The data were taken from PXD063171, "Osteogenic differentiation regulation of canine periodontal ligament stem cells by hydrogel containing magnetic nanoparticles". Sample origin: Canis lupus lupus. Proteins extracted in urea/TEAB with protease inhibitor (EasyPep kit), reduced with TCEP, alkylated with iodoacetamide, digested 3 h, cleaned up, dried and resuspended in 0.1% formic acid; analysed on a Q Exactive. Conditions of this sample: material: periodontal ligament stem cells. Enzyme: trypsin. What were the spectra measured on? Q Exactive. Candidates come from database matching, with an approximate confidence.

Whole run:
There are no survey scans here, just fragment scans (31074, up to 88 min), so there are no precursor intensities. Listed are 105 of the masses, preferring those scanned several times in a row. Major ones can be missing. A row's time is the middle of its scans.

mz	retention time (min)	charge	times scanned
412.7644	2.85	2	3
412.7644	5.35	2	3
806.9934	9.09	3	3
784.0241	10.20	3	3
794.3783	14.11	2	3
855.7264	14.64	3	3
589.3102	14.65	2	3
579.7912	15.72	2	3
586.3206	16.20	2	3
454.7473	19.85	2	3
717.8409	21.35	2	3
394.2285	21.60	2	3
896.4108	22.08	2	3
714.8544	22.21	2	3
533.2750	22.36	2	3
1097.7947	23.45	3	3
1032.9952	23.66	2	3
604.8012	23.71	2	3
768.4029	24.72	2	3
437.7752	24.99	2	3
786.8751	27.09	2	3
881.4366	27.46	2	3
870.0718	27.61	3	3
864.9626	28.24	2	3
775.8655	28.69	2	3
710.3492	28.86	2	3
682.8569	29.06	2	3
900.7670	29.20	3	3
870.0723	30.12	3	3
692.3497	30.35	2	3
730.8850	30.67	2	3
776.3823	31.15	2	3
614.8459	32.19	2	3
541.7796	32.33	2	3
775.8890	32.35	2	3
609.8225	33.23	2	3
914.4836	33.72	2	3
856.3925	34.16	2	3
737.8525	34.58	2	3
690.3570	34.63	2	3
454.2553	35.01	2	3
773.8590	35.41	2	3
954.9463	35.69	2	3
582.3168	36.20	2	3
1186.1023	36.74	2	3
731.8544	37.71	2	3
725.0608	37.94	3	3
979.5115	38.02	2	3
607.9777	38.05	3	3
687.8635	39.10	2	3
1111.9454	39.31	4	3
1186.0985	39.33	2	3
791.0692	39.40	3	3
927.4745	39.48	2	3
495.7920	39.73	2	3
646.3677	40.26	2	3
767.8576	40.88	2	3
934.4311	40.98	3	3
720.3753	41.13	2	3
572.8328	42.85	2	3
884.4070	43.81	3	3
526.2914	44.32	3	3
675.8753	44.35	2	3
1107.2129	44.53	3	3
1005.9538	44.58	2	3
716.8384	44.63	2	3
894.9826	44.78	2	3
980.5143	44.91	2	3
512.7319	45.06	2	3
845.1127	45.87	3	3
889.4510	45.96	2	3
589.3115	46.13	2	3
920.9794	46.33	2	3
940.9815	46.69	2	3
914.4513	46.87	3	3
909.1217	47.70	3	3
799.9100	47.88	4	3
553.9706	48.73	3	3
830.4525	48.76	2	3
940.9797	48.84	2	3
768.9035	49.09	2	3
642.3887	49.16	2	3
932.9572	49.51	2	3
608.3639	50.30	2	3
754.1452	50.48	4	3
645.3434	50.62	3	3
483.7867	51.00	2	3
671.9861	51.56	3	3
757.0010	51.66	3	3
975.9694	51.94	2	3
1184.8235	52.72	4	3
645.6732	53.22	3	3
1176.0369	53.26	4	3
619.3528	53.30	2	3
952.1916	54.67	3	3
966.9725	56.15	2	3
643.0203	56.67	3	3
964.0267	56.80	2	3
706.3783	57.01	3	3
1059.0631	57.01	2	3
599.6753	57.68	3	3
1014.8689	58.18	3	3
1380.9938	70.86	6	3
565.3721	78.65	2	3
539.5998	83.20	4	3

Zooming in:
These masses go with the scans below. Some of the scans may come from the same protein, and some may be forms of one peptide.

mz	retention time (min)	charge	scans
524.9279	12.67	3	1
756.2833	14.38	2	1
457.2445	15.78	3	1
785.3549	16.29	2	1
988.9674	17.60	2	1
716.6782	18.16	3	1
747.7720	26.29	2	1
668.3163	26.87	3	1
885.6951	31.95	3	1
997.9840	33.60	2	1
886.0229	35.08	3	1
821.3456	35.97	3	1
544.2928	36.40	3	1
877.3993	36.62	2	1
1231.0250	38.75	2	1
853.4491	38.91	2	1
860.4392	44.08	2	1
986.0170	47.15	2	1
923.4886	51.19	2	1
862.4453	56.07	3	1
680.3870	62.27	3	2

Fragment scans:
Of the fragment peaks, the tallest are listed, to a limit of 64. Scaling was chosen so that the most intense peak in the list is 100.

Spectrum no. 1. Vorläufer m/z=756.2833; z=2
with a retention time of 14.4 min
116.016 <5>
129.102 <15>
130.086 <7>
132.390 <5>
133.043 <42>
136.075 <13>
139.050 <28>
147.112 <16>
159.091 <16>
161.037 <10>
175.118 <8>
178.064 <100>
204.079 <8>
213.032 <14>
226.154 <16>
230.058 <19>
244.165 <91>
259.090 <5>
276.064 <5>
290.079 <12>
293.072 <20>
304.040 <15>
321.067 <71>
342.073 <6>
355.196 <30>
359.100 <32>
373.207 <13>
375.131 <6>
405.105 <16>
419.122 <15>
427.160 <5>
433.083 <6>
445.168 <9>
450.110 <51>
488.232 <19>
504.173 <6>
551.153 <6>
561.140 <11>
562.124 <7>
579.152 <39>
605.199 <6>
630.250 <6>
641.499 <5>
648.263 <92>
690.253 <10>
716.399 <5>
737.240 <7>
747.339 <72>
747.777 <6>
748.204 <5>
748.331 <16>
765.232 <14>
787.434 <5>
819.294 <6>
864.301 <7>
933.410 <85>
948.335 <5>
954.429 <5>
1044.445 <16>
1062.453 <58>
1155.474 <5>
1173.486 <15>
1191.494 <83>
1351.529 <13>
Suggested sequence: C[+57.0215]C[+57.0215]EEWVC[+57.0215]DEPK - near certain, 99%
Identified fragments: 147.112 y1, 244.165 y2, 373.207 y3, 488.232 y4, 648.263 y5, 747.339 y6, 933.410 y7, 1062.453 y8, 1191.494 y9, 1351.529 y10, 321.067 b2, 450.110 b3, 579.152 b4, 765.232 b5, 864.301 b6, 129.102 y1-H2O, 130.086 y1-NH3, 226.154 y2-H2O, 355.196 y3-H2O, 630.250 y5-H2O, 1044.445 y8-H2O, 1173.486 y9-H2O, 561.140 b4-H2O, 133.043 a1, 293.072 a2, 551.153 a4, 737.240 a5, 259.090 int EE, 276.064 int C[+57.0215]D, 290.079 int C[+57.0215]E, 375.131 int VC[+57.0215]D, 405.105 int C[+57.0215]DE, 419.122 int C[+57.0215]EE, 427.160 int EEW-H2O, 445.168 int EEW, 504.173 int VC[+57.0215]DE, 605.199 int C[+57.0215]EEW, 159.091 immonium W

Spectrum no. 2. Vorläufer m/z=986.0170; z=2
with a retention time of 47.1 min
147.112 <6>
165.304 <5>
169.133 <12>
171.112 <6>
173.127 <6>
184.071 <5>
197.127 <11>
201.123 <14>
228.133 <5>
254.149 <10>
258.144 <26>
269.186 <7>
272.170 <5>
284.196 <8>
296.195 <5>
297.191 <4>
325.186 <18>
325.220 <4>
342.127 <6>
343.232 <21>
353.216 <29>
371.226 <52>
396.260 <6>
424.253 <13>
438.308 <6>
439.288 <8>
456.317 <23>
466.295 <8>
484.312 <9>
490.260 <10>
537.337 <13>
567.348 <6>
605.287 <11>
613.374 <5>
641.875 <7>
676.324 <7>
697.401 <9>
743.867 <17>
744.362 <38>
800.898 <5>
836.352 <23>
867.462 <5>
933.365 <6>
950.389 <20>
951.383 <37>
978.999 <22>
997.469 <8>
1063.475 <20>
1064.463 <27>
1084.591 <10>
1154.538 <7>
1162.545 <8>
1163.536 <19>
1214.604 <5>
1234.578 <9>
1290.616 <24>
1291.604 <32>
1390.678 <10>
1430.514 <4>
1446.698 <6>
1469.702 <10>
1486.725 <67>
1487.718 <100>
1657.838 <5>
Suggested sequence: ISLGLPVGAVIN[+0.9840]C[+57.0215]ADNTGAK - very likely, 95%
Identified fragments: 147.112 y1, 490.260 y5, 605.287 y6, 676.324 y7, 836.352 y8, 951.383 y9, 1064.463 y10, 1163.536 y11, 1234.578 y12, 1291.604 y13, 1390.678 y14, 1487.718 y15, 744.362 y15 2+, 800.898 y16 2+, 1657.838 y17, 201.123 b2, 371.226 b4, 484.312 b5, 258.144 y3-NH3, 933.365 y9-H2O, 1469.702 y15-H2O, 296.195 b3-H2O, 353.216 b4-H2O, 466.295 b5-H2O, 173.127 a2, 343.232 a4, 456.317 a5, 169.133 int PV-CO, 171.112 int LG, 197.127 int PV, 228.133 int VGA, 254.149 int PVG, 284.196 int LGL, 325.186 int PVGA, 424.253 int PVGAV, 537.337 int PVGAVI

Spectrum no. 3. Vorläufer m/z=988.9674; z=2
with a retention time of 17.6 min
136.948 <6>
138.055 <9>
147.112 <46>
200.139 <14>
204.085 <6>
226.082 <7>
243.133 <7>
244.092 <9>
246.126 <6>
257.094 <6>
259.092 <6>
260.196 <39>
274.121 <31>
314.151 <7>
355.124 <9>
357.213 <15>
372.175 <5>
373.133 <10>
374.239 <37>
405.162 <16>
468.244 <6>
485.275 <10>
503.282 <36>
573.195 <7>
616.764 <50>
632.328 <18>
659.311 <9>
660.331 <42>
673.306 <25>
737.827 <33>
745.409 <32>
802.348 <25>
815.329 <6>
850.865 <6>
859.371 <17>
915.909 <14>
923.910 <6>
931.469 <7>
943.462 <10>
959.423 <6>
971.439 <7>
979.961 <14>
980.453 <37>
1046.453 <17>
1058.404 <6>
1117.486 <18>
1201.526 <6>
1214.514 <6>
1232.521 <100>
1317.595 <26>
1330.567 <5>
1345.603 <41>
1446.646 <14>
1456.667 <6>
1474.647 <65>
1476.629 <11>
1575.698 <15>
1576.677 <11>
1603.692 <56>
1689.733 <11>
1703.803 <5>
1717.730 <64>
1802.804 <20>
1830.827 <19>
Suggested sequence: LC[+57.0215]MVRPC[+57.0215]EADLEENIK - near certain, 99%
Identified fragments: 147.112 y1, 260.196 y2, 374.239 y3, 503.282 y4, 632.328 y5, 745.409 y6, 931.469 y8, 1317.595 y11, 1703.803 y14, 274.121 b2, 405.162 b3, 660.331 b5, 1046.453 b8, 1117.486 b9, 1232.521 b10, 616.764 b10 2+, 1345.603 b11, 673.306 b11 2+, 1474.647 b12, 737.827 b12 2+, 1603.692 b13, 802.348 b13 2+, 1717.730 b14, 859.371 b14 2+, 1830.827 b15, 915.909 b15 2+, 357.213 y3-NH3, 485.275 y4-H2O, 923.910 y15-NH3 2+, 1214.514 b10-H2O, 246.126 a2, 1446.646 a12, 1575.698 a13, 1689.733 a14, 979.961 prec-H2O 2+, 980.453 prec-NH3 2+, 226.082 int EN-H2O, 243.133 int LE, 244.092 int EN, 259.092 int EE, 355.124 int EEN-H2O, 372.175 int LEE, 373.133 int EEN, 573.195 int PC[+57.0215]EAD

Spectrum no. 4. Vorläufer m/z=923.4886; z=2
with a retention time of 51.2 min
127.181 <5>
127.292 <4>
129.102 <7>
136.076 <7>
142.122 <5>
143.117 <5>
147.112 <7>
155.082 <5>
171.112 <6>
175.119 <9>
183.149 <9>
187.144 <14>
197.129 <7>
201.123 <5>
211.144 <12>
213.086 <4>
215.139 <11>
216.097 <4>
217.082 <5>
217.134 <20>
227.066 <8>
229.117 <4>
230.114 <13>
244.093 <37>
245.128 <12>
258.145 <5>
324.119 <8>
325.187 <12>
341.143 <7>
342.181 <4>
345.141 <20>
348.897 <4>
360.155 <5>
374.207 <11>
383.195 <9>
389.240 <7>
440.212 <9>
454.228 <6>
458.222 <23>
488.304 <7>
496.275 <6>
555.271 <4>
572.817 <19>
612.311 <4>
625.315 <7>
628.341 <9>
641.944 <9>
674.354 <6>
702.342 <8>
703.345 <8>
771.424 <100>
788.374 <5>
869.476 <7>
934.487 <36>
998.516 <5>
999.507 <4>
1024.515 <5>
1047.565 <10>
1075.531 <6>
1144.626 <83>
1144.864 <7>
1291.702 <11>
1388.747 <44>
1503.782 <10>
Suggested sequence: LTQDPFPLYPGEVLEK - near certain, 99%
Identified fragments: 147.112 y1, 389.240 y3, 488.304 y4, 771.424 y7, 934.487 y8, 1047.565 y9, 1144.626 y10, 572.817 y10 2+, 1291.702 y11, 1388.747 y12, 1503.782 y13, 215.139 b2, 458.222 b4, 555.271 b5, 702.342 b6, 1075.531 b9, 129.102 y1-H2O, 258.145 y2-H2O, 197.129 b2-H2O, 325.187 b3-H2O, 440.212 b4-H2O, 187.144 a2, 674.354 a6, 155.082 int PG, 183.149 int PL-CO, 201.123 int EV-CO, 211.144 int PL, 213.086 int DP, 216.097 int QD-CO, 217.134 int PF-CO, 229.117 int EV, 230.114 int TQ, 244.093 int QD, 245.128 int PF, 341.143 int QDP, 342.181 int PFP, 345.141 int TQD, 360.155 int DPF, 374.207 int PLY, 383.195 int PGEV, 496.275 int PGEVL, 625.315 int PGEVLE, 136.076 immonium Y

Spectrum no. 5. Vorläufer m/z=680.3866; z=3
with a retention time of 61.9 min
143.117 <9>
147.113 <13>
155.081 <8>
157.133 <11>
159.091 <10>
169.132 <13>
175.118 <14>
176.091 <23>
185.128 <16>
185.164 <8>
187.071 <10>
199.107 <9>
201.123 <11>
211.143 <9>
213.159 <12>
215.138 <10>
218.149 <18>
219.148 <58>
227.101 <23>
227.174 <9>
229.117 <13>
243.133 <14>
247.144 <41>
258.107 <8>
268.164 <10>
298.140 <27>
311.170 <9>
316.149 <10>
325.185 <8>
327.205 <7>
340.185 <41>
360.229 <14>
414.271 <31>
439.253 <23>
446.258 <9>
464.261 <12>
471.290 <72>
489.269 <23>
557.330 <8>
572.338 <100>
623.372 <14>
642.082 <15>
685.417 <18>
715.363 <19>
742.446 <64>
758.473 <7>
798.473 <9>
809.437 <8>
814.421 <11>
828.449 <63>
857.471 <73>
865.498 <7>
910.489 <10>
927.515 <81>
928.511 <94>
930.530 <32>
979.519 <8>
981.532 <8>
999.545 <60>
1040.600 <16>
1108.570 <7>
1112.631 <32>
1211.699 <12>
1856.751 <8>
Suggested sequence: FVLEPELVLAADGITGPVAK - near certain, 99%
Identified fragments: 147.113 y1, 218.149 y2, 414.271 y4, 471.290 y5, 572.338 y6, 685.417 y7, 742.446 y8, 857.471 y9, 928.511 y10, 999.545 y11, 1112.631 y12, 1211.699 y13, 247.144 b2, 360.229 b3, 489.269 b4, 715.363 b6, 828.449 b7, 927.515 b8, 1040.600 b9, 201.123 y2-NH3, 910.489 y10-H2O, 981.532 y11-H2O, 219.148 a2, 155.081 int GP, 157.133 int LA-CO, 185.128 int LA, 185.164 int VL-CO, 187.071 int AD, 199.107 int EP-CO, 213.159 int VL, 215.138 int IT, 227.101 int EP, 243.133 int LE, 258.107 int AAD, 268.164 int PVA, 325.185 int GPVA, 340.185 int LEP, 439.253 int VLEP, 623.372 int PELVLA

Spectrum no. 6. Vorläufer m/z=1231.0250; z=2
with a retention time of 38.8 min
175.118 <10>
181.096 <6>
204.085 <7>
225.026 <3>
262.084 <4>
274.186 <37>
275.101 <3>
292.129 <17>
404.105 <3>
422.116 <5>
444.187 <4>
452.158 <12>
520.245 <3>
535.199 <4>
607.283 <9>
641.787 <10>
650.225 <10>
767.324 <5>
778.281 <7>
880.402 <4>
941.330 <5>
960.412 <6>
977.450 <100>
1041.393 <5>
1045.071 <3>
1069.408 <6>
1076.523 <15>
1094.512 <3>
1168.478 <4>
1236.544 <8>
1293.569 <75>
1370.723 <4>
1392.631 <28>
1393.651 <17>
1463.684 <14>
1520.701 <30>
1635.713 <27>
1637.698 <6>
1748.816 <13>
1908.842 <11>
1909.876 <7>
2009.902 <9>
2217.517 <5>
Suggested sequence: YQC[+57.0215]TC[+57.0215]LDGAVGC[+57.0215]VPLC[+57.0215]SMDVR - near certain, 99%
Identified fragments: 175.118 y1, 274.186 y2, 520.245 y4, 607.283 y5, 767.324 y6, 880.402 y7, 977.450 y8, 1076.523 y9, 1236.544 y10, 1293.569 y11, 1392.631 y12, 1463.684 y13, 1520.701 y14, 1635.713 y15, 1748.816 y16, 1908.842 y17, 2009.902 y18, 292.129 b2, 452.158 b3, 1069.408 b9, 1168.478 b10, 960.412 y8-NH3, 275.101 b2-NH3, 535.199 b4-H2O, 262.084 int C[+57.0215]T, 404.105 int C[+57.0215]TC[+57.0215]-H2O, 422.116 int C[+57.0215]TC[+57.0215]

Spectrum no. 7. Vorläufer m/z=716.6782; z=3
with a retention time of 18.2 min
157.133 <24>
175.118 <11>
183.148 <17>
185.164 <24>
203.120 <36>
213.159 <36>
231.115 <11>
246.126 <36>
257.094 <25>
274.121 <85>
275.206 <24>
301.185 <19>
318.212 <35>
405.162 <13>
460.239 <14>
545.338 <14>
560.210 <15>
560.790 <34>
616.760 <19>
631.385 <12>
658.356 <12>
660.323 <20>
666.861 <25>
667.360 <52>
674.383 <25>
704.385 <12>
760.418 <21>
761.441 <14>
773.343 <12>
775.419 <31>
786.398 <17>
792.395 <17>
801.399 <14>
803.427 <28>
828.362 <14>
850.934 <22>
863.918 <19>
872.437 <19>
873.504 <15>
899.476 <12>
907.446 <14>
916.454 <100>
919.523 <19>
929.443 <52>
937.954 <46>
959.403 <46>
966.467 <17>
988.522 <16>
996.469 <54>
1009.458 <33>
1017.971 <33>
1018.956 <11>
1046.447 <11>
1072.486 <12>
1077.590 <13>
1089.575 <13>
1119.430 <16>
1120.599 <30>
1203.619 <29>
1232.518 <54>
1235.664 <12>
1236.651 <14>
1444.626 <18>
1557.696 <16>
Against scan 3, the neutral mass is about 171.09 Da heavier. Recurring here: that scan's b2, b3, b5, b8, b10 and b10 2+. Moved by the same mass: that scan's y1 to 318.212 (y2 here), y3 to 545.338 (y4 here), y4 to 674.383 (y5 here), y5 to 803.427 (y6 here).
Suggested sequence: LC[+57.0215]MVRPC[+57.0215]EADLEENIK[+43.0058]K - toss-up, 55%; else LC[+57.0215]MVRPC[+57.0215]EADLEENIKK[+43.0058] - long shot, 35%
Identified fragments under the best match: 318.212 y2, 545.338 y4, 674.383 y5, 803.427 y6, 872.437 y14 2+, 937.954 y15 2+, 1017.971 y16 2+, 274.121 b2, 405.162 b3, 660.323 b5, 1046.447 b8, 1232.518 b10, 616.760 b10 2+, 301.185 y2-NH3, 786.398 y6-NH3, 899.476 y7-NH3, 863.918 y14-NH3 2+, 929.443 y15-NH3 2+, 1009.458 y16-NH3 2+, 246.126 a2

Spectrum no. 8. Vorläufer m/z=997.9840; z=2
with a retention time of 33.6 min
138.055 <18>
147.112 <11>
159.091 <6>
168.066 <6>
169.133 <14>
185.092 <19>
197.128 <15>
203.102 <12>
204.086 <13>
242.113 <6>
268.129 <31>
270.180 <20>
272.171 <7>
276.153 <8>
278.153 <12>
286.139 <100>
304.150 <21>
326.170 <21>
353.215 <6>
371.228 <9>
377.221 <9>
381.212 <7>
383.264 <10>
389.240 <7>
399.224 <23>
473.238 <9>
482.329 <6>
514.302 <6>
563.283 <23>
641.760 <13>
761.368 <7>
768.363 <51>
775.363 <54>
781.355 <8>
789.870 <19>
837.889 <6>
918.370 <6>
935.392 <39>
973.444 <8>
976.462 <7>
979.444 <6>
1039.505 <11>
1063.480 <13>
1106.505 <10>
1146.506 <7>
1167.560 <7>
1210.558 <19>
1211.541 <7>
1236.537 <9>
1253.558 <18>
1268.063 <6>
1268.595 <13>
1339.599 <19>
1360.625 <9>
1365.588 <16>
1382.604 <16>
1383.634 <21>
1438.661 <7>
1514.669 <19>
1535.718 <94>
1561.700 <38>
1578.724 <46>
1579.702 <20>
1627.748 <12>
Suggested sequence: not identified

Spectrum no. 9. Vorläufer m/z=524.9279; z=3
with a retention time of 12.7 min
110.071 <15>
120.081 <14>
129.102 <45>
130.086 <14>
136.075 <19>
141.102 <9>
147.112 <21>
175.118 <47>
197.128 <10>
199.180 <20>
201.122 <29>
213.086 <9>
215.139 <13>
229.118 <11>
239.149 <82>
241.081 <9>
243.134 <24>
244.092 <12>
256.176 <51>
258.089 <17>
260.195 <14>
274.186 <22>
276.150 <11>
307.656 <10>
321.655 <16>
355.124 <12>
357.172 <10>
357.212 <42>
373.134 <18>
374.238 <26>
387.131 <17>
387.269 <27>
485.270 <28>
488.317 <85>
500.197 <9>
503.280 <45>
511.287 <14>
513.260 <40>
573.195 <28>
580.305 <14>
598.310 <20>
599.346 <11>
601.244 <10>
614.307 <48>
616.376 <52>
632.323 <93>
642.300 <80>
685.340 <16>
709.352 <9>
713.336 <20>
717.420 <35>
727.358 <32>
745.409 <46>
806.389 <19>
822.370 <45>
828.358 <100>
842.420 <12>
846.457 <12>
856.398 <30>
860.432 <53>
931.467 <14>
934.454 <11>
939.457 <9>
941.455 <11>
Relative to scan 3, this peptide measures about 404.16 Da lighter. Shared peaks include scan 3's y1, y2, y3, y4, y5, y6 and y8. Moved by the same mass: that scan's b5 to 256.176 (b2 here), b8 to 642.300 (b5 here), b9 to 713.336 (b6 here), b10 to 828.358 (b7 here), b11 to 941.455 (b8 here).
Suggested sequence: VRPC[+57.0215]EADLEENIK - near certain, 99%
Identified fragments: 147.112 y1, 260.195 y2, 374.238 y3, 503.280 y4, 632.323 y5, 745.409 y6, 860.432 y7, 931.467 y8, 256.176 b2, 513.260 b4, 642.300 b5, 321.655 b5 2+, 713.336 b6, 357.172 b6 2+, 828.358 b7, 941.455 b8, 129.102 y1-H2O, 130.086 y1-NH3, 357.212 y3-NH3, 485.270 y4-H2O, 614.307 y5-H2O, 307.656 y5-H2O 2+, 842.420 y7-H2O, 239.149 b2-NH3, 120.081 b2-NH3 2+, 685.340 a6, 201.122 int DL-CO, 215.139 int LE-CO, 229.118 int DL, 243.134 int LE, 244.092 int EN, 258.089 int PC[+57.0215], 355.124 int EEN-H2O, 373.134 int EEN, 387.131 int PC[+57.0215]E, 573.195 int PC[+57.0215]EAD

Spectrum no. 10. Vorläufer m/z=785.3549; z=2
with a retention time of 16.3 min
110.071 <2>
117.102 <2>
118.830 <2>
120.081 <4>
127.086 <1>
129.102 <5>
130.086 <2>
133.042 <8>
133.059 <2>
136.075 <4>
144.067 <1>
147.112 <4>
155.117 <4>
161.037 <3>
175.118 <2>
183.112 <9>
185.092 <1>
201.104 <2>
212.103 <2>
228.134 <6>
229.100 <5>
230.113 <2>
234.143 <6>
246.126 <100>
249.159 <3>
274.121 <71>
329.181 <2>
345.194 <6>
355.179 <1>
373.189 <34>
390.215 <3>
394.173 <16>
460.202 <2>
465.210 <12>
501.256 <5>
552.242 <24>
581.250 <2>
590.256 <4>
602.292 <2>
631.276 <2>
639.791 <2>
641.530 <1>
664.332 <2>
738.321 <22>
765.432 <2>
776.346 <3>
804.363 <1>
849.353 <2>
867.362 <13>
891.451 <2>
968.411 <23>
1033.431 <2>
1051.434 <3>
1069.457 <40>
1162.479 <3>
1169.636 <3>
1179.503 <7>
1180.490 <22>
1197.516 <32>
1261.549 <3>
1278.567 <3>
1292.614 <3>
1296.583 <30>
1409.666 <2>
Suggested sequence: C[+57.0215]LVQTTEWSAC[+57.0215]SK - near certain, 99%
Identified fragments: 147.112 y1, 234.143 y2, 394.173 y3, 465.210 y4, 552.242 y5, 738.321 y6, 867.362 y7, 968.411 y8, 1069.457 y9, 1197.516 y10, 1296.583 y11, 1409.666 y12, 274.121 b2, 373.189 b3, 602.292 b5, 129.102 y1-H2O, 130.086 y1-NH3, 849.353 y7-H2O, 1179.503 y10-H2O, 1180.490 y10-NH3, 590.256 y10-H2O 2+, 1278.567 y11-H2O, 639.791 y11-H2O 2+, 355.179 b3-H2O, 133.042 a1, 246.126 a2, 345.194 a3, 776.346 prec-H2O 2+, 212.103 int QT-H2O, 228.134 int VQ, 230.113 int QT, 329.181 int VQT, 460.202 int QTTE

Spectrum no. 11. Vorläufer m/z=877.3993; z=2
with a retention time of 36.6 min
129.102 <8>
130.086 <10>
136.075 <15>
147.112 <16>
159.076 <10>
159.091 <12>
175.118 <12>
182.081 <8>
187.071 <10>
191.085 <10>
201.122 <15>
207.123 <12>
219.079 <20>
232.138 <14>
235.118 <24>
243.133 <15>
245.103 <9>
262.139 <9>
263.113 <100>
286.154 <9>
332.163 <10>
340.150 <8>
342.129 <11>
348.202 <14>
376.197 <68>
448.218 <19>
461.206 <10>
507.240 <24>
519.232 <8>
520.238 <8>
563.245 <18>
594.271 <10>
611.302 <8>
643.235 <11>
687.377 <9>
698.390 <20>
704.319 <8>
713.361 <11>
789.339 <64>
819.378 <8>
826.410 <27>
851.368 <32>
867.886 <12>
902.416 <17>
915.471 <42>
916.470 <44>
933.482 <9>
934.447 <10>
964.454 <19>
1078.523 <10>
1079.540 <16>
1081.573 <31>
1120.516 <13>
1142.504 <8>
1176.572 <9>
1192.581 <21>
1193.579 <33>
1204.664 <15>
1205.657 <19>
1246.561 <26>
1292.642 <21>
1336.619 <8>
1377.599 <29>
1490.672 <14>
Suggested sequence: ASMSLSGYMPPLC[+57.0215]DPK - likely, 75%
Identified fragments: 147.112 y1, 826.410 y7, 1120.516 y9, 159.076 b2, 129.102 y1-H2O, 130.086 y1-NH3, 1246.561 y11-H2O, 1377.599 b13-H2O, 136.075 immonium Y
Apparently also in the isolation window: SMLEVNYPMENGIVR, 2+, precursor 876.42. Ions: 175.118 y1, 219.079 b2, 332.163 b3, 461.206 b4, 687.377 y6, 915.471 y8, 1192.581 y10

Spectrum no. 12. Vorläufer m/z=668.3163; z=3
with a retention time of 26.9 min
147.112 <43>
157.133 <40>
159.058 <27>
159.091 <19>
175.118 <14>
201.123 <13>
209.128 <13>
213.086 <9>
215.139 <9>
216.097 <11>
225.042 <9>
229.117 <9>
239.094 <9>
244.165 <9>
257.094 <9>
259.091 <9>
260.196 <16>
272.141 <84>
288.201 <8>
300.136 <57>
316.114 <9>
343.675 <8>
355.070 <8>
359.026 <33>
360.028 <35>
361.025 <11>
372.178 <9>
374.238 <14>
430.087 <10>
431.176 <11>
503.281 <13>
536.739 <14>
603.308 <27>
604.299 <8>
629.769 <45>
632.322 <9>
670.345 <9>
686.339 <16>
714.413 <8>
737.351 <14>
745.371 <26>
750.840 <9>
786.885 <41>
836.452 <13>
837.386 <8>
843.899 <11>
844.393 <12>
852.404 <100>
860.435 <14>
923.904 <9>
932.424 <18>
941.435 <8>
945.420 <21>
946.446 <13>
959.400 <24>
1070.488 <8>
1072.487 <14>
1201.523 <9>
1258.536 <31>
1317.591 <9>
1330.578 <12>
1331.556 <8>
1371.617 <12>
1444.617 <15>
Against scan 3, this peptide measures about 26.01 Da heavier. Shared peaks include that scan's y1, y2, y3, y4, y5 and y11. Moved by the same mass, divided by the ion's charge: scan 3's b2 to 300.136, b3 to 431.176, b5 to 686.339, b10 to 1258.536, b10 2+ to 629.769.
Suggested sequence: [+26.0157]-LC[+57.0215]MVRPC[+57.0215]EADLEENIK - very likely, 85%
Identified fragments: 147.112 y1, 260.196 y2, 374.238 y3, 503.281 y4, 632.322 y5, 860.435 y7, 1317.591 y11, 737.351 y12 2+, 786.885 y13 2+, 852.404 y14 2+, 932.424 y15 2+, 300.136 b2, 431.176 b3, 686.339 b5, 343.675 b5 2+, 536.739 b8 2+, 1258.536 b10, 629.769 b10 2+, 1371.617 b11, 750.840 b12 2+, 843.899 y14-NH3 2+, 923.904 y15-NH3 2+, 272.141 a2, 201.123 int DL-CO, 229.117 int DL, 259.091 int EE, 316.114 int EAD, 372.178 int LEE, 844.393 y14-NH3 2+ isotope

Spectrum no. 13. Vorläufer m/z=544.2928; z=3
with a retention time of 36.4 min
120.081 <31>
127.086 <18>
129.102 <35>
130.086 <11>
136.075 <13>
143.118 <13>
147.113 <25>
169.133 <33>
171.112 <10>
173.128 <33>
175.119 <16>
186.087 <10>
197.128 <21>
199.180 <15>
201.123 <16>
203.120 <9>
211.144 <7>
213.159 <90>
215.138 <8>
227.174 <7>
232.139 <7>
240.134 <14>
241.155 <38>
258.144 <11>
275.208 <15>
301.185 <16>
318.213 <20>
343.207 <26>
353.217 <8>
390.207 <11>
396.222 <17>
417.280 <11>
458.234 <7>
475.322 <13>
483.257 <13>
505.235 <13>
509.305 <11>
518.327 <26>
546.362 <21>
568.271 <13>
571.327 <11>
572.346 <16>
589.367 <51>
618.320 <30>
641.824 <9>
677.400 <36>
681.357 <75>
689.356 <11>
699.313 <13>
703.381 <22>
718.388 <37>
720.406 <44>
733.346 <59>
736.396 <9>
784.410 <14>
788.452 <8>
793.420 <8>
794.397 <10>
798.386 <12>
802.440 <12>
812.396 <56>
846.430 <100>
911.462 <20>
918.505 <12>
Suggested sequence: LPAAGVGDMVMATVK[+43.0058]K - very likely, 90%
Identified fragments: 147.113 y1, 318.213 y2, 417.280 y3, 518.327 y4, 589.367 y5, 720.406 y6, 211.144 b2, 353.217 b4, 509.305 b6, 681.357 b8, 812.396 b9, 911.462 b10, 129.102 y1-H2O, 130.086 y1-NH3, 301.185 y2-NH3, 703.381 y6-NH3, 240.134 int PAA, 396.222 int PAAGV

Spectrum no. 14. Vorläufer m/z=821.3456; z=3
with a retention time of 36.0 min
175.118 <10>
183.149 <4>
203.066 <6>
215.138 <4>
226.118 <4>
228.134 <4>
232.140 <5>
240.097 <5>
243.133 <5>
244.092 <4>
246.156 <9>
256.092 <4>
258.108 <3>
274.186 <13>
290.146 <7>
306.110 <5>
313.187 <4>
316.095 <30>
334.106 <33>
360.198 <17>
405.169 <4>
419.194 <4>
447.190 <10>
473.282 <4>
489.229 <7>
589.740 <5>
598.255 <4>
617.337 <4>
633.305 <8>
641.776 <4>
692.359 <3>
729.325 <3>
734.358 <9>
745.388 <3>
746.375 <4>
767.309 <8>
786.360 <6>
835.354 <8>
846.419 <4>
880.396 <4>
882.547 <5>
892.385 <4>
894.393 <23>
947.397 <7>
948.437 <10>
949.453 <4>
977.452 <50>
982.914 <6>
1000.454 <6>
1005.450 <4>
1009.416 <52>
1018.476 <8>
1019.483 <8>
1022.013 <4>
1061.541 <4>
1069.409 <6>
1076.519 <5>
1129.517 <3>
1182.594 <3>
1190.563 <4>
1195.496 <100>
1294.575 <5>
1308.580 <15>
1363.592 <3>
Suggested sequence: YQ[+0.9840]C[+57.0215]TC[+57.0215]LDGAVGC[+57.0215]VPLC[+57.0215]SMDVR - toss-up, 45%; else YQC[+57.0215]TC[+57.0215]LDGAVGC[+57.0215]VPLC[+57.0215]SMDVR as its M+1 isotope - toss-up, 40%
Identified fragments under the best match: 175.118 y1, 274.186 y2, 767.309 y6, 880.396 y7, 977.452 y8, 489.229 y8 2+, 1076.519 y9, 1005.450 y18 2+

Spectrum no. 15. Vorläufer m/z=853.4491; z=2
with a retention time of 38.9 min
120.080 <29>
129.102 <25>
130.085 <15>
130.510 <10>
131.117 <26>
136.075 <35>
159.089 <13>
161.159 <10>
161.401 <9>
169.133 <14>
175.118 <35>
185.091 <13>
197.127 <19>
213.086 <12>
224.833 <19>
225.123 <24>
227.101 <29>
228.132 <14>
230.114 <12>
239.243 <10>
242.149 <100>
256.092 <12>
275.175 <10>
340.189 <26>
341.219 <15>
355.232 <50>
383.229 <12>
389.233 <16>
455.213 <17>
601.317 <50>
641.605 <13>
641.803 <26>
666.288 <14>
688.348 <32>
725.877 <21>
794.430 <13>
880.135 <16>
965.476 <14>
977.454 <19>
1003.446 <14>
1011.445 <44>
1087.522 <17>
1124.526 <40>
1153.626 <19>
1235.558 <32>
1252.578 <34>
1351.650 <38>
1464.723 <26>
Suggested sequence: IQLVQLC[+57.0215]YSPDLEK - near certain, 99%
Identified fragments: 389.233 y3, 601.317 y5, 688.348 y6, 1011.445 y8, 1124.526 y9, 1252.578 y10, 1351.650 y11, 1464.723 y12, 242.149 b2, 355.232 b3, 129.102 y1-H2O, 130.085 y1-NH3, 1235.558 y10-NH3, 225.123 b2-NH3, 185.091 int SP, 213.086 int PD, 228.132 int VQ, 341.219 int QLV, 455.213 int PDLE, 136.075 immonium Y

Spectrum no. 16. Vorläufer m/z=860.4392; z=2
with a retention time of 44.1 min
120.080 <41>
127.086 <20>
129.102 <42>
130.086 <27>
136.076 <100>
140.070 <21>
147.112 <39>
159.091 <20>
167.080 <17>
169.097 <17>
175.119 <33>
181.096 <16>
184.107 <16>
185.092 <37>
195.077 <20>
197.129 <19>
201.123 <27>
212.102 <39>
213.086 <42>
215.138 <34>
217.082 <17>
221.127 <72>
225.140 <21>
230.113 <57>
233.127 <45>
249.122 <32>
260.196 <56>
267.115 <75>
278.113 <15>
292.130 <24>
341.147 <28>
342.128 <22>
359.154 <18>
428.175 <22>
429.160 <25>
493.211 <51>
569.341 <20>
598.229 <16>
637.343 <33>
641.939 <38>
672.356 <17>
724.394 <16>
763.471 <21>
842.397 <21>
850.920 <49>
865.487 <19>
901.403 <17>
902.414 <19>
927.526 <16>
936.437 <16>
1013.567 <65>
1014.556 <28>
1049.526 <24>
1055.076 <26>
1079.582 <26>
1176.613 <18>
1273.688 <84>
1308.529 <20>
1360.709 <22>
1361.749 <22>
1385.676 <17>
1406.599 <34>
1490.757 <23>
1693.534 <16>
Suggested sequence: QTESPYSYYNLILK as its M+1 isotope - near certain, 99%
Identified fragments: 147.112 y1, 260.196 y2, 763.471 y6, 1013.567 y8, 1176.613 y9, 1273.688 y10, 637.343 y10 2+, 1360.709 y11, 230.113 b2, 359.154 b3, 129.102 y1-H2O, 130.086 y1-NH3, 672.356 y11-NH3 2+, 212.102 b2-H2O, 213.086 b2-NH3, 341.147 b3-H2O, 342.128 b3-NH3, 428.175 b4-H2O, 429.160 b4-NH3, 850.920 prec-H2O 2+, 167.080 int SP-H2O, 185.092 int SP, 217.082 int ES, 278.113 int YN, 136.076 immonium Y

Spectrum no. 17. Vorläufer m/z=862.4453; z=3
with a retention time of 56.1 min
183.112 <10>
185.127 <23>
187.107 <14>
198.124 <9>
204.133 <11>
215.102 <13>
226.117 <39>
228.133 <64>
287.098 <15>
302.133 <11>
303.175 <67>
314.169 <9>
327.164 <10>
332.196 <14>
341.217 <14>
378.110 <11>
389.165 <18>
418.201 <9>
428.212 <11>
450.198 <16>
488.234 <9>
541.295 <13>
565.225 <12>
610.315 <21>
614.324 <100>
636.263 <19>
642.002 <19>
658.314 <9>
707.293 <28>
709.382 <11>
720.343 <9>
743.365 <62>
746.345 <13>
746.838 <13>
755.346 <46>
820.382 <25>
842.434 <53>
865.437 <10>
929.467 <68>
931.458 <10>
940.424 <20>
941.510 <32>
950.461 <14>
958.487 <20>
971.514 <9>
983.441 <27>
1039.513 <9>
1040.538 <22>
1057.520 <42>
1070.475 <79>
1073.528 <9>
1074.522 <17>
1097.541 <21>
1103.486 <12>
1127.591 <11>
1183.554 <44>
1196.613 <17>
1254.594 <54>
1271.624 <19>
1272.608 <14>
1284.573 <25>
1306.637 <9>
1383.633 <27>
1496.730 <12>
Suggested sequence: AIFPQN[+0.9840]GLVVSSVDVQSVEPVDQR as its M+1 isotope - very likely, 85%
Identified fragments: 303.175 y2, 418.201 y3, 614.324 y5, 743.365 y6, 929.467 y8, 1057.520 y9, 1271.624 y11, 185.127 b2, 332.196 b3, 842.434 b8, 941.510 b9, 1127.591 b11, 1039.513 y9-H2O, 1254.594 y11-NH3, 1196.613 b12-H2O, 302.133 int SVD, 314.169 int VDV, 389.165 int SSVD, 610.315 int PQN[+0.9840]GLV

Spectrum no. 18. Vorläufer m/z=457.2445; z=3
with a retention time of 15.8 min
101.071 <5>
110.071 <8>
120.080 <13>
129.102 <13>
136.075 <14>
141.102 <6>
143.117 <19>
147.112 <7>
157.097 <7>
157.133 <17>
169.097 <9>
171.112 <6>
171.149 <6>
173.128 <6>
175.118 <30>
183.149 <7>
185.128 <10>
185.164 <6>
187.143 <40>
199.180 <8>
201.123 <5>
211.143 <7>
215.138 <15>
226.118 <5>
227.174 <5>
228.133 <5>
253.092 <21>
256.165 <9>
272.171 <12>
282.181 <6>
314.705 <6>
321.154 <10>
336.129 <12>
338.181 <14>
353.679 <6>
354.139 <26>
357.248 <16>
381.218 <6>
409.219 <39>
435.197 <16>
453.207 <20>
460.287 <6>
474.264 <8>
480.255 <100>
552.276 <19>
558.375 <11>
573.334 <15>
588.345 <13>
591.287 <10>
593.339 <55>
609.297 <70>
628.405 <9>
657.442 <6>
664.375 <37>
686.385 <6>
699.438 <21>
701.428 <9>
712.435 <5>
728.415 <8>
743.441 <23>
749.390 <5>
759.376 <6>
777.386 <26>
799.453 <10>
Suggested sequence: DHTVVGPALAAYR - near certain, 99%
Identified fragments: 175.118 y1, 338.181 y2, 409.219 y3, 480.255 y4, 593.339 y5, 664.375 y6, 381.218 y7 2+, 253.092 b2, 354.139 b3, 453.207 b4, 552.276 b5, 609.297 b6, 353.679 b7 2+, 777.386 b8, 321.154 y2-NH3, 336.129 b3-H2O, 435.197 b4-H2O, 591.287 b6-H2O, 759.376 b8-H2O, 749.390 a8, 129.102 int VG-CO, 141.102 int PA-CO, 157.097 int VG, 157.133 int AL-CO, 169.097 int PA, 173.128 int TV-CO, 185.128 int AL, 201.123 int TV, 226.118 int GPA, 256.165 int VVG, 282.181 int PAL, 110.071 immonium H, 136.075 immonium Y

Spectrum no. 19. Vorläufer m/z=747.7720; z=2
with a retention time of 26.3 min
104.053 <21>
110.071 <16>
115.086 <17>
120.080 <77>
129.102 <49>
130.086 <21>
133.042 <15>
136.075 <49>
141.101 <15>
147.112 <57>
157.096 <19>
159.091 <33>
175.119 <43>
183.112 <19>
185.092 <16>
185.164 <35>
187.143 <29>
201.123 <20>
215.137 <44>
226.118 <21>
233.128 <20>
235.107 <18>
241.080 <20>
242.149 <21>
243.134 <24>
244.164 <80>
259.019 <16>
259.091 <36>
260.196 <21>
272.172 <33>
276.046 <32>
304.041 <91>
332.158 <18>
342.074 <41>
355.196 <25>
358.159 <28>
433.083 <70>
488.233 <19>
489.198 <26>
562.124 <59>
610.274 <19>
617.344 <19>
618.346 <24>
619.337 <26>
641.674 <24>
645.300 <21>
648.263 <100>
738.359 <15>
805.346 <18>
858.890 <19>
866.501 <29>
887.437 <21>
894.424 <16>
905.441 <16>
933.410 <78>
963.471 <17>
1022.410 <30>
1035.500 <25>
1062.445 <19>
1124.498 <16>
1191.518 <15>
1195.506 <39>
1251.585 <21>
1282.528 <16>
Compared with scan 1, this peptide measures about 17.02 Da lighter. Shared peaks include that scan's y1, y2, y4, y5, y7 and y8. Moved by the same mass: that scan's b2 to 304.041, b3 to 433.083, b4 to 562.124.
Suggested sequence: C[+39.9949]C[+57.0215]EEWVC[+57.0215]DEPK - very likely, 90%
Identified fragments: 147.112 y1, 244.164 y2, 488.233 y4, 648.263 y5, 933.410 y7, 1062.445 y8, 304.041 b2, 433.083 b3, 562.124 b4, 129.102 y1-H2O, 130.086 y1-NH3, 355.196 y3-H2O, 276.046 a2, 133.042 immonium C(cam), 159.091 immonium W

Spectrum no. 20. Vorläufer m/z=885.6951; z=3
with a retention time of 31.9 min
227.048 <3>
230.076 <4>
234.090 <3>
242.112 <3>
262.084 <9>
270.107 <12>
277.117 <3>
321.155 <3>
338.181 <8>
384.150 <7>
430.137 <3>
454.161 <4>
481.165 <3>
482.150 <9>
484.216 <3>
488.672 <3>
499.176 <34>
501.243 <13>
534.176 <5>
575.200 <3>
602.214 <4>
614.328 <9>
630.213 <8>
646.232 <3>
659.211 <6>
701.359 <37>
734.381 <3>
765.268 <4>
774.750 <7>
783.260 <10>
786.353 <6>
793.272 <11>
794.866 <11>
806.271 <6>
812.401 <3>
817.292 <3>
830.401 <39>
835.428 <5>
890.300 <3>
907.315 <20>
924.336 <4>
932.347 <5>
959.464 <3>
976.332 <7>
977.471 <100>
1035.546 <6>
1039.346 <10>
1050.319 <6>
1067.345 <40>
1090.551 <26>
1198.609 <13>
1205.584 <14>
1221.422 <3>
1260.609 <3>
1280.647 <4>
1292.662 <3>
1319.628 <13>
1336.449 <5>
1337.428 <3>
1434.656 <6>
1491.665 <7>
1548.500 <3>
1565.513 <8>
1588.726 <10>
Suggested sequence: TC[+57.0215]AC[+57.0215]HYNC[+57.0215]PGDNDIFESLYYR - near certain, 99%
Identified fragments: 338.181 y2, 501.243 y3, 614.328 y4, 701.359 y5, 830.401 y6, 977.471 y7, 1090.551 y8, 1205.584 y9, 1319.628 y10, 1434.656 y11, 1491.665 y12, 1588.726 y13, 794.866 y13 2+, 262.084 b2, 630.213 b5, 793.272 b6, 907.315 b7, 454.161 b7 2+, 1067.345 b8, 534.176 b8 2+, 1221.422 b10, 1336.449 b11, 1565.513 b13, 783.260 b13 2+, 321.155 y2-NH3, 484.216 y3-NH3, 959.464 y7-H2O, 786.353 y13-NH3 2+, 1050.319 b8-NH3, 1548.500 b13-NH3, 774.750 b13-NH3 2+, 234.090 a2, 602.214 a5, 1039.346 a8, 230.076 int DN, 270.107 int PGD, 277.117 int FE, 384.150 int PGDN, 430.137 int C[+57.0215]PGD, 499.176 int PGDND, 575.200 int C[+57.0215]HYN

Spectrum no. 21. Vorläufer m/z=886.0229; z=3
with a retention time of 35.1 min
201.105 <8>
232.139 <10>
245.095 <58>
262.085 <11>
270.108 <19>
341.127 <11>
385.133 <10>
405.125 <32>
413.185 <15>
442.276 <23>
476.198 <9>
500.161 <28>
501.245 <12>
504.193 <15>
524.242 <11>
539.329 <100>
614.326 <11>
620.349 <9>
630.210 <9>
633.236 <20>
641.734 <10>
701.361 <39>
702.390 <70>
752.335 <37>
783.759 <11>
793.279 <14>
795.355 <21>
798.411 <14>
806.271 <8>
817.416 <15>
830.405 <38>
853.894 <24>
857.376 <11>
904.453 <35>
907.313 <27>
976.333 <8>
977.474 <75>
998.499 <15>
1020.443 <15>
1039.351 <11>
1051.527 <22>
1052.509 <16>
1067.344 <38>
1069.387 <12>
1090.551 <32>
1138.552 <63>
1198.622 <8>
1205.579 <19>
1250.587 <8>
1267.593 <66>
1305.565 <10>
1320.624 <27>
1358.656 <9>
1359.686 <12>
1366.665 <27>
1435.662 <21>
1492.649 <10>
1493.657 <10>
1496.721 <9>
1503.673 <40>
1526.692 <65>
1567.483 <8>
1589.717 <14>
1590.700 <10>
Against scan 20, this peptide measures about 0.98 Da heavier. The peaks in common include that scan's b8, y3, y4, y5, y6, y7, y8 and y9. Moved by the same mass, divided by the ion's charge: that scan's b13 2+ to 783.759, y10 to 1320.624, y11 to 1435.662, y12 to 1492.649, y13 to 1589.717.
Suggested sequence: TC[+57.0215]AC[+57.0215]HYNC[+57.0215]PGDN[+0.9840]DIFESLYYR - near certain, 98%
Identified fragments: 501.245 y3, 614.326 y4, 701.361 y5, 830.405 y6, 977.474 y7, 1090.551 y8, 1205.579 y9, 1320.624 y10, 1435.662 y11, 1492.649 y12, 1589.717 y13, 795.355 y13 2+, 262.085 b2, 630.210 b5, 793.279 b6, 907.313 b7, 1067.344 b8, 783.759 b13 2+, 1069.387 b18-H2O 2+, 1039.351 a8, 270.108 int PGD, 385.133 int PGDN[+0.9840], 500.161 int PGDN[+0.9840]D, 1493.657 y12 isotope

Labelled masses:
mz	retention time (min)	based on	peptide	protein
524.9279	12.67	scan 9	VRPC[+57.0215]EADLEENIK	CCN2
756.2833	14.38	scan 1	C[+57.0215]C[+57.0215]EEWVC[+57.0215]DEPK	CCN2
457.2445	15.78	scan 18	DHTVVGPALAAYR	CCN2
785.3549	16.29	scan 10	C[+57.0215]LVQTTEWSAC[+57.0215]SK	CCN2
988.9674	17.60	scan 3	LC[+57.0215]MVRPC[+57.0215]EADLEENIK	CCN2
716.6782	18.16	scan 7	LC[+57.0215]MVRPC[+57.0215]EADLEENIK[+43.0058]K (site uncertain)	CCN2
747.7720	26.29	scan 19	C[+39.9949]C[+57.0215]EEWVC[+57.0215]DEPK	CCN2
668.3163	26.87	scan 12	[+26.0157]-LC[+57.0215]MVRPC[+57.0215]EADLEENIK	CCN2
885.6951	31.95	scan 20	TC[+57.0215]AC[+57.0215]HYNC[+57.0215]PGDNDIFESLYYR	CCN2
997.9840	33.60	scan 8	unassigned	-
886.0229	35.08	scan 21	TC[+57.0215]AC[+57.0215]HYNC[+57.0215]PGDN[+0.9840]DIFESLYYR	CCN2
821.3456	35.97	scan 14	YQ[+0.9840]C[+57.0215]TC[+57.0215]LDGAVGC[+57.0215]VPLC[+57.0215]SMDVR (uncertain)	CCN2
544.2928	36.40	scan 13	LPAAGVGDMVMATVK[+43.0058]K	RPL23
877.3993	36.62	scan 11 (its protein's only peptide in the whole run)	ASMSLSGYMPPLC[+57.0215]DPK (uncertain)	PNPLA7, if the peptide is right (rests on one peptide)
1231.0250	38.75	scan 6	YQC[+57.0215]TC[+57.0215]LDGAVGC[+57.0215]VPLC[+57.0215]SMDVR	CCN2
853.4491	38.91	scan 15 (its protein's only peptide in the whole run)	IQLVQLC[+57.0215]YSPDLEK	GSTM3 (rests on one peptide)
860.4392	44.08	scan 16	QTESPYSYYNLILK as its M+1 isotope	UGGT2
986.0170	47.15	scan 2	ISLGLPVGAVIN[+0.9840]C[+57.0215]ADNTGAK	RPL23
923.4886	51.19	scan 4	LTQDPFPLYPGEVLEK	MVP
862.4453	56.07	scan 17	AIFPQN[+0.9840]GLVVSSVDVQSVEPVDQR as its M+1 isotope	MVP
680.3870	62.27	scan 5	FVLEPELVLAADGITGPVAK	UGGT2

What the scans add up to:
- Scans 1, 3, 6, 7, 9, 10, 12, 14, 18, 19, 20 and 21: 8 peptides of CCN family member 2 (CCN2, A0A8I3MXL6). These scans cover residues 297-317, 335-358, 374-386, 411-427 and 497-517 of its 524 residues.
- Scans 2 and 13: 2 peptides of Large ribosomal subunit protein uL14 (RPL23, Q9XSU3). These scans cover residues 16-35 and 52-67 of its 140 residues.
- Scans 4 and 17: 2 peptides of Major vault protein (MVP, A0A8C0SNT7). These scans cover residues 92-107 and 626-649 of its 890 residues.
- Scans 5 and 16: 2 peptides of UDP-glucose ceramide glucosyltransferase-like 1 (UGGT2, A0A8C0YZV4). These scans cover residues 77-90 and 1014-1033 of its 1512 residues.